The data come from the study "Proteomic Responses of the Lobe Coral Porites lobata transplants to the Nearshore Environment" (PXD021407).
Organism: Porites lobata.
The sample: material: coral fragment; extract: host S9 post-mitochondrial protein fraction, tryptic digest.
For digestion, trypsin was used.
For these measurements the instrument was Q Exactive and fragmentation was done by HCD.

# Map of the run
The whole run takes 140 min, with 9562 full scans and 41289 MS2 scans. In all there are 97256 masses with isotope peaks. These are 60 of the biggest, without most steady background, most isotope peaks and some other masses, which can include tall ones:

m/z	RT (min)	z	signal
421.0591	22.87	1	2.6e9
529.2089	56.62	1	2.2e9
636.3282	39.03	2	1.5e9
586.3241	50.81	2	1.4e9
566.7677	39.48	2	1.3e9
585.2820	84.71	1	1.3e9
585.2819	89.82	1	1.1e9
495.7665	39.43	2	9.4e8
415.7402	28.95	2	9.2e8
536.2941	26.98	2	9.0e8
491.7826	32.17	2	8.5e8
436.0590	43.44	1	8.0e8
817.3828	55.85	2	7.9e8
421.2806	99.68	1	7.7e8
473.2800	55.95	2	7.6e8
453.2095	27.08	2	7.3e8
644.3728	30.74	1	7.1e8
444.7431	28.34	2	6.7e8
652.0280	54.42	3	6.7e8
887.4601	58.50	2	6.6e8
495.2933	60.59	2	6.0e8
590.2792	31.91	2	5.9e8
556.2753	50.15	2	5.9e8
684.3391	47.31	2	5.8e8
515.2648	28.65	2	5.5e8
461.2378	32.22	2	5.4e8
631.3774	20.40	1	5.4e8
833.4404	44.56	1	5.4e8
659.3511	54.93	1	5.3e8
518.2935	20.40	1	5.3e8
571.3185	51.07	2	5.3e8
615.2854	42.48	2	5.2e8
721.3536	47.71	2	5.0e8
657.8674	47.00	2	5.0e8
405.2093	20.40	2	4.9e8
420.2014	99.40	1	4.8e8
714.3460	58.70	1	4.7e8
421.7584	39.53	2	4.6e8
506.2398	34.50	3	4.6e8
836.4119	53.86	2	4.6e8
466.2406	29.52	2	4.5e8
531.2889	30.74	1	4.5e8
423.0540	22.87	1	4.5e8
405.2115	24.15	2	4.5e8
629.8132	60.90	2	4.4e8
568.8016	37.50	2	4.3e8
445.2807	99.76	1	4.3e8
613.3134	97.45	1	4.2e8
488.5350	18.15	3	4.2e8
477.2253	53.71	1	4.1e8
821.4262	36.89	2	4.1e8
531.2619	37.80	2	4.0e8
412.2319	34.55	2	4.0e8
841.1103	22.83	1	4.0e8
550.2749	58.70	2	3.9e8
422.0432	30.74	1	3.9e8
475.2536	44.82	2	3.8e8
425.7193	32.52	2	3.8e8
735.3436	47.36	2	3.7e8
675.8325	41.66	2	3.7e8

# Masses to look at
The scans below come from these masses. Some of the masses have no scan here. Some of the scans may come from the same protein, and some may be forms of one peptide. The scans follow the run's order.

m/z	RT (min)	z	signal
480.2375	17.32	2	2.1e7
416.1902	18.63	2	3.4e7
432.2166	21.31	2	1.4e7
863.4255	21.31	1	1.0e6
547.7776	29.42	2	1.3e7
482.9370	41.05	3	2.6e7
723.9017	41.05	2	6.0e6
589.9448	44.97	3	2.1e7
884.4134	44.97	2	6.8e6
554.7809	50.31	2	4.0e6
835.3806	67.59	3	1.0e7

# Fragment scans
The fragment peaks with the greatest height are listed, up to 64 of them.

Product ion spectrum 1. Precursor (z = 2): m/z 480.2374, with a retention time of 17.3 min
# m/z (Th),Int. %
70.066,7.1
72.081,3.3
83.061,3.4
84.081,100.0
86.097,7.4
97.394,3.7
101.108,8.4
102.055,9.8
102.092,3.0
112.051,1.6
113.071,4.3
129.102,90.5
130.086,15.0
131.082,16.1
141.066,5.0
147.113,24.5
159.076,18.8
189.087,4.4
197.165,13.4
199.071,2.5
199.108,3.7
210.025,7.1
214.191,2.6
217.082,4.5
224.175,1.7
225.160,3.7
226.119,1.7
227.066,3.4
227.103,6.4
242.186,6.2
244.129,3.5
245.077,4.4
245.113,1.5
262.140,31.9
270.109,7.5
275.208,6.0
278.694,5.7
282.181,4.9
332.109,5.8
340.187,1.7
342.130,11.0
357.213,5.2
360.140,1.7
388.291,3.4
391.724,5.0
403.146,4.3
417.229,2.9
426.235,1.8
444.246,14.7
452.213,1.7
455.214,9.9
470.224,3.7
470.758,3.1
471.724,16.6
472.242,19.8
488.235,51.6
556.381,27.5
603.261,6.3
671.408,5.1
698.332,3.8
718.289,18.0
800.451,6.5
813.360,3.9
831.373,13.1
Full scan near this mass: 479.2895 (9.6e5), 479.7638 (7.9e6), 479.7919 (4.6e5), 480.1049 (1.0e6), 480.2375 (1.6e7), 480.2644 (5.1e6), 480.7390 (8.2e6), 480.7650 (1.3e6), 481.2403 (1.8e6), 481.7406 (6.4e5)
Fragment matches:
mz,ion
84.081,immonium K-NH3
129.102,y1-H2O+
488.235,y4+
262.140,y2+
147.113,y1+
472.242,b4+
718.289,y6+
471.724,precursor-NH3++
130.086,y1-NH3+
444.246,a4+
831.373,y7+
342.130,int. DPE
455.214,b4-NH3+
102.055,immonium E
101.108,a1+
86.097,immonium L/I
70.066,immonium P
603.261,y5+
242.186,b2+
357.213,b3+
813.360,b7+
698.332,b6+
470.224,y4-H2O+
225.160,b2-NH3+
244.129,y2-H2O+
214.191,a2+
340.187,b3-NH3+
224.175,b2-H2O+
245.113,y2-NH3+
Peptide: KIDDPEDK (99%)
Protein: Calreticulin (PLOB_00030976, A0ABN8MUR4)
Likely interfering peptide: ASEDPALKK (2+, m/z 479.76): b2+ 159.076, y2+ 275.208, y3+ 388.291, b4+ 403.146, y5+ 556.381, y6+ 671.408, y7+ 800.451

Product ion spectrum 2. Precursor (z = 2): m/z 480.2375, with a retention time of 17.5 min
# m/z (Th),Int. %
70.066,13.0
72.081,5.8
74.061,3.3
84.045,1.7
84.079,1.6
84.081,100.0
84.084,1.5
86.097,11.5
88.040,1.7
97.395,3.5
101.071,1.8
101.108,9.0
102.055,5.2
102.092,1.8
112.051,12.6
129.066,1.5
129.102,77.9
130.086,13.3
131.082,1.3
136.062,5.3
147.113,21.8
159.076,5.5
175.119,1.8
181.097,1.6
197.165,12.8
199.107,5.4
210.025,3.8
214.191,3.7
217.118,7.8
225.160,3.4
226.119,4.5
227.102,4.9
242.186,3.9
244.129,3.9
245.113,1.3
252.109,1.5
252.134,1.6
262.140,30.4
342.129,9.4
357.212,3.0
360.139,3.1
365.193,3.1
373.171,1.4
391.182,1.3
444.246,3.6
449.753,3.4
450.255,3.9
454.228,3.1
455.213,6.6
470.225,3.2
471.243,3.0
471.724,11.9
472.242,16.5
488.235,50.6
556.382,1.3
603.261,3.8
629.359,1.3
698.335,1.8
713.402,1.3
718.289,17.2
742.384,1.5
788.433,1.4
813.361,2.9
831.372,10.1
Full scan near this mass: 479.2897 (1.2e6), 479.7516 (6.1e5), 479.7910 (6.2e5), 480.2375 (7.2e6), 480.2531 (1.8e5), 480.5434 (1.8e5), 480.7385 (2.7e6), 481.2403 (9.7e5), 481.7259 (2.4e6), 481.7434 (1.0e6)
Same precursor as scan 1 and at about the same time. The peaks in common include that scan's b6+, b7+, y1+, y2+, y4+, y5+, y6+ and y7+.
Fragment matches:
mz,ion
84.081,immonium K-NH3
129.102,y1-H2O+
488.235,y4+
262.140,y2+
147.113,y1+
718.289,y6+
472.242,b4+
130.086,y1-NH3+
70.066,immonium P
471.724,precursor-NH3++
86.097,immonium L/I
831.372,y7+
342.129,int. DPE
101.108,a1+
455.213,b4-NH3+
199.107,int. PE-CO
102.055,immonium E
227.102,int. PE
244.129,y2-H2O+
242.186,b2+
603.261,y5+
214.191,a2+
444.246,a4+
225.160,b2-NH3+
470.225,y4-H2O+
454.228,b4-H2O+
357.212,b3+
813.361,b7+
698.335,b6+
84.045,immonium E-H2O
88.040,immonium D
373.171,y3-H2O+
245.113,y2-NH3+
391.182,y3+
Peptide: KIDDPEDK (99%)
Protein: Calreticulin (PLOB_00030976, A0ABN8MUR4)

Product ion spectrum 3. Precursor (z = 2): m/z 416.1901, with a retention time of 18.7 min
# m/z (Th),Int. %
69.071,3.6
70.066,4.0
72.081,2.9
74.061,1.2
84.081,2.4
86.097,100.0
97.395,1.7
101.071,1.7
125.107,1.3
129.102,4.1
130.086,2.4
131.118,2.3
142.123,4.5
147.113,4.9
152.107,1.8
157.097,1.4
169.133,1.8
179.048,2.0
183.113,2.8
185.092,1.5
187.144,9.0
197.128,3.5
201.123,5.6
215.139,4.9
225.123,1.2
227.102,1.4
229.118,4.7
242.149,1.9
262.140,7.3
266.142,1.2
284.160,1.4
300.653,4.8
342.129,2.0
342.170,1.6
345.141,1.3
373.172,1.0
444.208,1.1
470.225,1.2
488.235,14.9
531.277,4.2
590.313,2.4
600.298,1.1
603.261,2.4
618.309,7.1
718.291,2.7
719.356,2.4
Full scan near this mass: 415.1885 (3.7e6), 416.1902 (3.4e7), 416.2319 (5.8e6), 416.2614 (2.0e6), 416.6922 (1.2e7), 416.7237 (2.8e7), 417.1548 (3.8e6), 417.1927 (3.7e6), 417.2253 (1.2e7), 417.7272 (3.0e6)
Compared with scan 1, this peptide measures about 128.09 Da lighter. Shared peaks include scan 1's y1+, y2+, y4+, y5+ and y6+. Moved by the same mass: scan 1's b3+ to 229.118 (b2+ here).
Fragment matches:
mz,ion
86.097,immonium L/I
488.235,y4+
262.140,y2+
201.123,a2+
147.113,y1+
229.118,b2+
129.102,y1-H2O+
70.066,immonium P
718.291,y6+
84.081,immonium K-NH3
603.261,y5+
130.086,y1-NH3+
342.129,int. DPE
227.102,int. PE
470.225,y4-H2O+
373.172,y3-H2O+
Peptide: IDDPEDK (98%)
Protein: Calreticulin (PLOB_00030976, A0ABN8MUR4)

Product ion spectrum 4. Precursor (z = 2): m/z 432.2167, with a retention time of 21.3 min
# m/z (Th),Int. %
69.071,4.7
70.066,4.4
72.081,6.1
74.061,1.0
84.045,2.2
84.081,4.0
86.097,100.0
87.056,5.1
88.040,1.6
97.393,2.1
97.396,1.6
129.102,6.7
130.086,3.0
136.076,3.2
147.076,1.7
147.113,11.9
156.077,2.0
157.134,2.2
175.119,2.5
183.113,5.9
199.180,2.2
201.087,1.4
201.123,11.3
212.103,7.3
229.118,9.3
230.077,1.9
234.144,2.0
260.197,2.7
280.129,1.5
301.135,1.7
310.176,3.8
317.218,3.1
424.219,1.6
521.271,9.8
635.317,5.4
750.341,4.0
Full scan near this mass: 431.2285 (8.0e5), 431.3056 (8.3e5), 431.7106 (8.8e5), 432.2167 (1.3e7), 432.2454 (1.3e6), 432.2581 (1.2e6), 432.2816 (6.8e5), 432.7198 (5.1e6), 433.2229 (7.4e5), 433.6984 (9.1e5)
Fragment matches:
mz,ion
86.097,immonium L/I
147.113,y1+
201.123,a2+
521.271,y4+
229.118,b2+
212.103,int. NP
129.102,y1-H2O+
635.317,y5+
87.056,immonium N
70.066,immonium P
84.081,immonium K-NH3
750.341,y6+
310.176,y2+
136.076,immonium Y
130.086,y1-NH3+
230.077,int. DN
424.219,y3+
88.040,immonium D
Peptide: IDNPNYK (99%)
Protein: Calreticulin (PLOB_00030976, A0ABN8MUR4)

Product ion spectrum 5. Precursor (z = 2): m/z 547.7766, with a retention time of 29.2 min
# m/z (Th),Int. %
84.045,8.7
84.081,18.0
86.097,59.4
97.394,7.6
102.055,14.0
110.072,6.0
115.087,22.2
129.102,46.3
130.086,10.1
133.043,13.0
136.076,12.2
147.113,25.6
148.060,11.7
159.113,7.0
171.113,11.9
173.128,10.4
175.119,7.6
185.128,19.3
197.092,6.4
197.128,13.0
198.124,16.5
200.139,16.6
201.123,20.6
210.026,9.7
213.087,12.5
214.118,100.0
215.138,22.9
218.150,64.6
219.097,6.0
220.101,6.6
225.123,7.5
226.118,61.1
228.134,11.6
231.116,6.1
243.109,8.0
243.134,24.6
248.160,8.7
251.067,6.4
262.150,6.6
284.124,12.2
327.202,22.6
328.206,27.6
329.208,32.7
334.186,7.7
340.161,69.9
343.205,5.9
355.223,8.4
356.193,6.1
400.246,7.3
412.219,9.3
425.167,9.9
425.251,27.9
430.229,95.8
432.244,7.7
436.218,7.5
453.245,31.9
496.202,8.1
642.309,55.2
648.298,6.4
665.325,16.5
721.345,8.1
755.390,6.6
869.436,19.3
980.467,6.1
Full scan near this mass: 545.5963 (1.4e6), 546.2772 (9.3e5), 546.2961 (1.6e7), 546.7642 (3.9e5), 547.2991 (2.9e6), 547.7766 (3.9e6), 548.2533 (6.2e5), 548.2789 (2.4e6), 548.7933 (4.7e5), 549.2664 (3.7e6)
Fragment matches:
mz,ion
430.229,y4+
340.161,b3+
218.150,y2+
226.118,b2+
86.097,immonium L/I
642.309,y6+
129.102,y1-H2O+
453.245,b4+
425.251,a4+
147.113,y1+
201.123,y2-NH3+
869.436,y8+
84.081,immonium K-NH3
200.139,y2-H2O+
665.325,b6+
198.124,a2+
213.087,int. PD
284.124,int. PDA
228.134,int. NI
130.086,y1-NH3+
425.167,int. PDPD
412.219,y4-H2O+
84.045,immonium Q-NH3
496.202,int. PDPDA
243.109,int. QN
436.218,b4-NH3+
755.390,y7+
648.298,b6-NH3+
356.193,int. QNI
980.467,y9-NH3+
Peptide: PQNIPDPDAK (99%)
Protein: Calreticulin (PLOB_00030976, A0ABN8MUR4)

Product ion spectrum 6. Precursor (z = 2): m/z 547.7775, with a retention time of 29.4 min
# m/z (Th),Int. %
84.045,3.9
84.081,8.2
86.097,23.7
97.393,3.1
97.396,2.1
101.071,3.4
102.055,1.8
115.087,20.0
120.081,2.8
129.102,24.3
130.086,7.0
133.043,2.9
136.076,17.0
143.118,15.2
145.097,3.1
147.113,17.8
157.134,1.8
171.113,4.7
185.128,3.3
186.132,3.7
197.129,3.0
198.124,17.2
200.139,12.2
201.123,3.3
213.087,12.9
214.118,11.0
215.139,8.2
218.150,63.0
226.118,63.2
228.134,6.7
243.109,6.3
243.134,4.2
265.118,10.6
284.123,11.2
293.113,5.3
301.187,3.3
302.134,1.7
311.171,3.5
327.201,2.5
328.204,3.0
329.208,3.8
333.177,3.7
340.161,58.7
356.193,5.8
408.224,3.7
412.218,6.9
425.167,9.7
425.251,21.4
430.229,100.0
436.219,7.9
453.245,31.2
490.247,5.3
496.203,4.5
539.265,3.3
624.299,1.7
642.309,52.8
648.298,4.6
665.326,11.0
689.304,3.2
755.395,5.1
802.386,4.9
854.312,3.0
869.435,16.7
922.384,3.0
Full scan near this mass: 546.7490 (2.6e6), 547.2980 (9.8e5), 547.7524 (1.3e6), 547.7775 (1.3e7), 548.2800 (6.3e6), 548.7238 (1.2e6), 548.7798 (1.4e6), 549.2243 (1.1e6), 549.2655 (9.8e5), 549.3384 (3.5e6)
The same precursor as scan 5 and at about the same time. The peaks in common include scan 5's b4+, b6+, y1+, y2+, y4+, y6+, y7+ and y8+.
Fragment matches:
mz,ion
430.229,y4+
226.118,b2+
218.150,y2+
340.161,b3+
642.309,y6+
453.245,b4+
129.102,y1-H2O+
86.097,immonium L/I
425.251,a4+
147.113,y1+
198.124,a2+
869.435,y8+
213.087,int. PD
200.139,y2-H2O+
284.123,int. PDA
665.326,b6+
425.167,int. PDPD
84.081,immonium K-NH3
436.219,b4-NH3+
130.086,y1-NH3+
412.218,y4-H2O+
228.134,int. NI
243.109,int. QN
356.193,int. QNI
490.247,y9-H2O++
755.395,y7+
648.298,b6-NH3+
496.203,int. PDPDA
84.045,immonium Q-NH3
333.177,y3+
101.071,immonium Q
539.265,precursor-NH3++
201.123,y2-NH3+
624.299,y6-H2O+
Peptide: PQNIPDPDAK (99%)
Protein: Calreticulin (PLOB_00030976, A0ABN8MUR4)

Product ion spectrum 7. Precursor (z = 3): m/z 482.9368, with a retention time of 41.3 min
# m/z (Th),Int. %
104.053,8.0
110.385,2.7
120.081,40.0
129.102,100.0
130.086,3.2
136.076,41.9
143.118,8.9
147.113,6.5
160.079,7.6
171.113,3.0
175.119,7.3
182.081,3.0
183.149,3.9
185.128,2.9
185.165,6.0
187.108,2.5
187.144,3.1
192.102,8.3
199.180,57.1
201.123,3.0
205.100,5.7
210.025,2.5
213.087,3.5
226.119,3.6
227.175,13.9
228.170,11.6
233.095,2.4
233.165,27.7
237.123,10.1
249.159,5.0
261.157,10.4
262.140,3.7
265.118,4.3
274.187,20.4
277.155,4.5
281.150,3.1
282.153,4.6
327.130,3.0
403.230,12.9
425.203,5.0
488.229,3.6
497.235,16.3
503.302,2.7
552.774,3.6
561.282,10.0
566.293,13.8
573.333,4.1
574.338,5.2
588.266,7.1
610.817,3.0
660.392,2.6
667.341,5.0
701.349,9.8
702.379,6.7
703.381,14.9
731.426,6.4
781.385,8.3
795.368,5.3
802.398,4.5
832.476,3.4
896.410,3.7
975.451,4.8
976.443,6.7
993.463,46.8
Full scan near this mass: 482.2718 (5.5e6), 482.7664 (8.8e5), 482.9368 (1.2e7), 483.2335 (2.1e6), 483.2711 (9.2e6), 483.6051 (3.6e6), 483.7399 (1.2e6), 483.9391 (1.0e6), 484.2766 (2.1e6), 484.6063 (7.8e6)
Fragment matches:
mz,ion
199.180,a2+
993.463,y8+
136.076,immonium Y
274.187,y2+
497.235,y8++
227.175,b2+
566.293,y4+
403.230,y3+
228.170,int. VK
237.123,int. TY-CO
561.282,y9++
781.385,y6+
175.119,y1+
976.443,y8-NH3+
667.341,y5+
975.451,y8-H2O+
265.118,int. TY
896.410,y7+
488.229,y8-H2O++
552.774,y9-NH3++
213.087,int. PD
327.130,int. PDN
610.817,y10++
Peptide: LIVKPDNTYEVR (99%)
Protein: Calreticulin (PLOB_00030976, A0ABN8MUR4)

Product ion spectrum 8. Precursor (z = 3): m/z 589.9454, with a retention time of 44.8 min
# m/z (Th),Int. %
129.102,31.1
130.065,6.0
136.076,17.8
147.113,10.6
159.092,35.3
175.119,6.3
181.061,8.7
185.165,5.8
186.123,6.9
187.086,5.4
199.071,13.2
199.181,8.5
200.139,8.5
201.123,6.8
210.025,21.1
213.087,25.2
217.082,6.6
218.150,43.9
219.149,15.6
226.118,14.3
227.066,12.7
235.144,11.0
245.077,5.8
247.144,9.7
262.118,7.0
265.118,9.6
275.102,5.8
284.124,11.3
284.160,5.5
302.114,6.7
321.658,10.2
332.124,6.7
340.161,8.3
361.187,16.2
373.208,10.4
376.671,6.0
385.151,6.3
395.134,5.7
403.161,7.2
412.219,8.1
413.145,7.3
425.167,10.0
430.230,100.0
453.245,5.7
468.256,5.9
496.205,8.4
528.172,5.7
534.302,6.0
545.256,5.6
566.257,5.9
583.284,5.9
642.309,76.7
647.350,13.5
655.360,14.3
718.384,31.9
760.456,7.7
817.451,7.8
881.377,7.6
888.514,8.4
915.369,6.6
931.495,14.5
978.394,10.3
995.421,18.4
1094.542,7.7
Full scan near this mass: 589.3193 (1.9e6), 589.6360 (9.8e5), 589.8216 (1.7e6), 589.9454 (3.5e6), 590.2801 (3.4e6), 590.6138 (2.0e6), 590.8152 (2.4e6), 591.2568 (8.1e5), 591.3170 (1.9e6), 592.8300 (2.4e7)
Against scan 6, this peptide measures about 673.27 Da heavier. Shared peaks include that scan's y1+, y2+, y4+ and y6+.
Fragment matches:
mz,ion
430.230,y4+
642.309,y6+
218.150,y2+
159.092,immonium W
129.102,y1-H2O+
213.087,int. PD
995.421,b8-H2O+
226.118,int. PQ
227.066,b2-H2O+
284.124,int. PDA
147.113,y1+
321.658,y6++
425.167,int. PDPD
200.139,y2-H2O+
496.205,int. PDPDA
340.161,int. PQN
412.219,y4-H2O+
1094.542,y10+
881.377,b7-H2O+
413.145,b3-H2O+
403.161,a3+
201.123,y2-NH3+
302.114,int. DW
217.082,a2+
468.256,int. KPQN
245.077,b2+
528.172,b4-H2O+
453.245,int. PQNI
545.256,y5+
Peptide: EDWDKPQNIPDPDAK (99%)
Protein: Calreticulin (PLOB_00030976, A0ABN8MUR4)

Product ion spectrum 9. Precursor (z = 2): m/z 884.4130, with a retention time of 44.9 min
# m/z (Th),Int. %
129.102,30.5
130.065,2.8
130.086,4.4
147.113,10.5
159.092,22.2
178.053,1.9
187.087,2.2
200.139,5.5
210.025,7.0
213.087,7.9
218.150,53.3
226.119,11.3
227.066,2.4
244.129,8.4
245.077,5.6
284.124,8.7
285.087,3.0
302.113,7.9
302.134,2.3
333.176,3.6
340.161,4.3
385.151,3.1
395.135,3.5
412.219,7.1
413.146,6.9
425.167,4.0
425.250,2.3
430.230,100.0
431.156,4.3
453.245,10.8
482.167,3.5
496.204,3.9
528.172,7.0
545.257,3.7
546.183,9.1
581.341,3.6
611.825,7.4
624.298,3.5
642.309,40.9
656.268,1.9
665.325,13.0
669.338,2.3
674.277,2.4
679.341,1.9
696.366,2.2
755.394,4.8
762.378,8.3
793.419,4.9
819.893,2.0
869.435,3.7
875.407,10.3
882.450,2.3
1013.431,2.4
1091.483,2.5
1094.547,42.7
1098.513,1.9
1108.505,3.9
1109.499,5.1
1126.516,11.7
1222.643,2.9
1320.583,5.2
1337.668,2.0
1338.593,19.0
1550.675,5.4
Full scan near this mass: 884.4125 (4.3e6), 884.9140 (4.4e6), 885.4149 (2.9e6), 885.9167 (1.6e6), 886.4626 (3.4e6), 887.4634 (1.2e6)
The same neutral mass as scan 8, in a different charge state and at about the same time. Shared peaks include scan 8's b2+, y1+, y2+, y4+, y5+, y6+ and y10+.
Fragment matches:
mz,ion
430.230,y4+
218.150,y2+
1094.547,y10+
642.309,y6+
129.102,y1-H2O+
159.092,immonium W
1338.593,b11+
665.325,int. PQNIPD
1126.516,b9+
226.119,int. PQ
453.245,int. PQNI
147.113,y1+
875.407,precursor-H2O++
546.183,b4+
284.124,int. PDA
244.129,int. DK
762.378,y13++
213.087,int. PD
302.113,int. DW
611.825,y11++
412.219,y4-H2O+
528.172,b4-H2O+
413.146,b3-H2O+
245.077,b2+
200.139,y2-H2O+
1550.675,b13+
1320.583,b11-H2O+
1109.499,b9-NH3+
755.394,y7+
130.086,y1-NH3+
431.156,b3+
340.161,int. PQN
425.167,int. PDPD
1108.505,b9-H2O+
496.204,int. PDPDA
545.257,y5+
869.435,y8+
333.176,y3+
624.298,y6-H2O+
1222.643,y11+
227.066,b2-H2O+
674.277,b5+
1013.431,b8+
669.338,y12++
1337.668,y12+
819.893,y14++
656.268,b5-H2O+
Peptide: EDWDKPQNIPDPDAK (99%)
Protein: Calreticulin (PLOB_00030976, A0ABN8MUR4)

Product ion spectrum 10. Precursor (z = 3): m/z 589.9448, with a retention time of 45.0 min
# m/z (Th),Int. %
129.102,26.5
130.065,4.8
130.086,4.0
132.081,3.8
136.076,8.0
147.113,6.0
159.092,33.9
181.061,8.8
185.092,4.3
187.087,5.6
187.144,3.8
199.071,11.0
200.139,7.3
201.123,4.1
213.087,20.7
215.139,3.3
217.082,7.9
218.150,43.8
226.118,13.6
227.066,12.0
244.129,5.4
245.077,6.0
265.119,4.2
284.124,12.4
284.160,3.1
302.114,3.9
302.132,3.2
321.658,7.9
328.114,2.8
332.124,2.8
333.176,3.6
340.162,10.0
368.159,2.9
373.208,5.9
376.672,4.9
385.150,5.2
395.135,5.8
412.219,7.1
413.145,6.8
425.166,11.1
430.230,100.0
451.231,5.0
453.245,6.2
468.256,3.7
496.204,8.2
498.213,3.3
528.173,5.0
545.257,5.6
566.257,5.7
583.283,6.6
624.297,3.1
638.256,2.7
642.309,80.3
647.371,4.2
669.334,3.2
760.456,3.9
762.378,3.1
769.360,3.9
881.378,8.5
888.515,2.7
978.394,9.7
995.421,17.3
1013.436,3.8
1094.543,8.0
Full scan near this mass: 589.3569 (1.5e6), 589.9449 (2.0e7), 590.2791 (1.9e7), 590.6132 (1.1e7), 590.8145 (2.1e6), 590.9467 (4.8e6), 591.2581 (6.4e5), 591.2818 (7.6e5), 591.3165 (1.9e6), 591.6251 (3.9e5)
Same neutral mass as scan 9, in a different charge state and at about the same time. The peaks in common include scan 9's y2+, y3+, y4+, y5+, y6+, y10+, y12++ and y13++.
Fragment matches:
mz,ion
430.230,y4+
642.309,y6+
218.150,y2+
159.092,immonium W
129.102,y1-H2O+
213.087,int. PD
995.421,b8-H2O+
226.118,int. PQ
284.124,int. PDA
227.066,b2-H2O+
425.166,int. PDPD
340.162,int. PQN
881.378,b7-H2O+
496.204,int. PDPDA
1094.543,y10+
321.658,y6++
217.082,a2+
200.139,y2-H2O+
412.219,y4-H2O+
413.145,b3-H2O+
453.245,int. PQNI
147.113,y1+
245.077,b2+
545.257,y5+
244.129,int. DK
528.173,b4-H2O+
185.092,int. PD-CO
201.123,y2-NH3+
130.086,y1-NH3+
302.114,int. DW
1013.436,b8+
468.256,int. KPQN
333.176,y3+
498.213,b8-H2O++
669.334,y12++
624.297,y6-H2O+
762.378,y13++
328.114,int. DPD
Peptide: EDWDKPQNIPDPDAK (99%)
Protein: Calreticulin (PLOB_00030976, A0ABN8MUR4)

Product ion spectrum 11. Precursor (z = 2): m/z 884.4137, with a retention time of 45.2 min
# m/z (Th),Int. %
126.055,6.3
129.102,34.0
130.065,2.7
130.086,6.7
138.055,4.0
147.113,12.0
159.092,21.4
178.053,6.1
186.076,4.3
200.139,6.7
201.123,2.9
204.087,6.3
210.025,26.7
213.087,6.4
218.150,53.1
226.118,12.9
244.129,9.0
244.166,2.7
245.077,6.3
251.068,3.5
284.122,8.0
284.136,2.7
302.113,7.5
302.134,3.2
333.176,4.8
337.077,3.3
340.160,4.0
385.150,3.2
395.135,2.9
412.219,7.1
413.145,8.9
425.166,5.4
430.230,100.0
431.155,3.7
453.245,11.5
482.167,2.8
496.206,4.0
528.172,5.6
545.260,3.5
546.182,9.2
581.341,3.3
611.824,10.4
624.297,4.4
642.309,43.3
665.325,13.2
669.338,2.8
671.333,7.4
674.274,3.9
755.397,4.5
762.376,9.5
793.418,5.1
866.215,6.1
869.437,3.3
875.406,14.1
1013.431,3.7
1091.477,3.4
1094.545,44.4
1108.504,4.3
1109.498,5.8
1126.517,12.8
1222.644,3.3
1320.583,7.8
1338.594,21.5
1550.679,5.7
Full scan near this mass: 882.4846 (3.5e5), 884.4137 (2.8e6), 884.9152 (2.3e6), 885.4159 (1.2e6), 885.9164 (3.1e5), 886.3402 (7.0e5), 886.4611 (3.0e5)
The same neutral mass as scan 10, in a different charge state and at about the same time. The peaks in common include scan 10's y2+, y3+, y4+, y5+, y6+, y10+, y12++ and y13++.
Fragment matches:
mz,ion
430.230,y4+
218.150,y2+
1094.545,y10+
642.309,y6+
129.102,y1-H2O+
1338.594,b11+
159.092,immonium W
875.406,precursor-H2O++
665.325,int. PQNIPD
226.118,int. PQ
1126.517,b9+
147.113,y1+
453.245,int. PQNI
611.824,y11++
762.376,y13++
546.182,b4+
244.129,int. DK
413.145,b3-H2O+
284.122,int. PDA
1320.583,b11-H2O+
302.113,int. DW
412.219,y4-H2O+
200.139,y2-H2O+
130.086,y1-NH3+
213.087,int. PD
245.077,b2+
1109.498,b9-NH3+
1550.679,b13+
528.172,b4-H2O+
425.166,int. PDPD
333.176,y3+
755.397,y7+
624.297,y6-H2O+
1108.504,b9-H2O+
340.160,int. PQN
496.206,int. PDPDA
674.274,b5+
1013.431,b8+
431.155,b3+
545.260,y5+
1222.644,y11+
869.437,y8+
201.123,y2-NH3+
669.338,y12++
Peptide: EDWDKPQNIPDPDAK (99%)
Protein: Calreticulin (PLOB_00030976, A0ABN8MUR4)

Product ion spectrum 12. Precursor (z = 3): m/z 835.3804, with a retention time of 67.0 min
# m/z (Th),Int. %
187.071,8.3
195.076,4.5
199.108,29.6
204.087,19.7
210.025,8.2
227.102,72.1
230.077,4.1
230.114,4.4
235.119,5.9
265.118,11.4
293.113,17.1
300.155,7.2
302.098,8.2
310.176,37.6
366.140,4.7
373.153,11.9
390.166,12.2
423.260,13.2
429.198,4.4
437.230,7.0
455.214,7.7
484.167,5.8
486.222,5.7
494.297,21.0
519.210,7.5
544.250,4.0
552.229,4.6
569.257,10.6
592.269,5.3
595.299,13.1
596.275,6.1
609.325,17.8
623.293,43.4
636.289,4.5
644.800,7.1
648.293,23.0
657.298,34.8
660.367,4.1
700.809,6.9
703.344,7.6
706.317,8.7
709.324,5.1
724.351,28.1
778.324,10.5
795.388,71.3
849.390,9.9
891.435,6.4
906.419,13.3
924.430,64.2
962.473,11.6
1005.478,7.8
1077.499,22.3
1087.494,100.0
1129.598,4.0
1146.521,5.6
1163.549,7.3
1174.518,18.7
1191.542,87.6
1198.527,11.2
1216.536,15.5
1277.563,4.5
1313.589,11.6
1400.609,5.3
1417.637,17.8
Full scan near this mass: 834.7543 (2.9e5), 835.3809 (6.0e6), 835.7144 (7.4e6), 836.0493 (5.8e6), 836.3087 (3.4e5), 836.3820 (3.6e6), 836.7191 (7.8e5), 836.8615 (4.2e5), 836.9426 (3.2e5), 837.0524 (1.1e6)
Fragment matches:
mz,ion
1087.494,y9+
1191.542,b10+
227.102,int. PE
795.388,y7+
924.430,y8+
623.293,b5+
310.176,y2+
657.298,y11++
199.108,int. PE-CO
724.351,y6+
648.293,y11-H2O++
1077.499,b9+
494.297,y4+
1174.518,b10-NH3+
609.325,y5+
1417.637,b12+
293.113,int. EY
1216.536,y10+
906.419,y8-H2O+
423.260,y3+
595.299,a5+
390.166,int. PEY
373.153,b3+
1313.589,y11+
962.473,b8+
265.118,int. EY-CO
1198.527,y10-H2O+
569.257,int. PEIDN
849.390,b7+
187.071,b2+
302.098,int. ADD
455.214,int. PEID
519.210,int. PEYE
1163.549,a10+
300.155,int. DAL
644.800,b11++
437.230,int. WIH
700.809,b12-NH3++
596.275,b10++
235.119,int. HP
1400.609,b12-NH3+
709.324,b12++
636.289,b11-NH3++
230.077,int. DN
544.250,y9++
Peptide: GEWIHPEIDNPEYEADDALYK (99%)
Protein: Calreticulin (PLOB_00030976, A0ABN8MUR4)

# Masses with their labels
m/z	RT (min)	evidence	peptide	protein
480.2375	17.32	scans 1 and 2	KIDDPEDK	Calreticulin (A0ABN8MUR4)
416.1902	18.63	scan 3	IDDPEDK	Calreticulin (A0ABN8MUR4)
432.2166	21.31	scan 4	IDNPNYK	Calreticulin (A0ABN8MUR4)
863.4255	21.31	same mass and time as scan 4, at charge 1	IDNPNYK	Calreticulin (A0ABN8MUR4)
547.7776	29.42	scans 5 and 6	PQNIPDPDAK	Calreticulin (A0ABN8MUR4)
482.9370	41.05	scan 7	LIVKPDNTYEVR	Calreticulin (A0ABN8MUR4)
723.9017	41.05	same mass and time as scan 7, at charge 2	LIVKPDNTYEVR	Calreticulin (A0ABN8MUR4)
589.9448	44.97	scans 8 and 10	EDWDKPQNIPDPDAK	Calreticulin (A0ABN8MUR4)
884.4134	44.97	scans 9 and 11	EDWDKPQNIPDPDAK	Calreticulin (A0ABN8MUR4)
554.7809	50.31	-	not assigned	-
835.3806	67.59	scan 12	GEWIHPEIDNPEYEADDALYK	Calreticulin (A0ABN8MUR4)

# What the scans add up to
- Scans 1, 2, 3, 4, 5, 6, 7, 8, 9, 10, 11 and 12: 7 peptides of Calreticulin (PLOB_00030976, A0ABN8MUR4). These scans cover residues 176-187, 226-233, 236-250 and 282-309 of its 444 residues.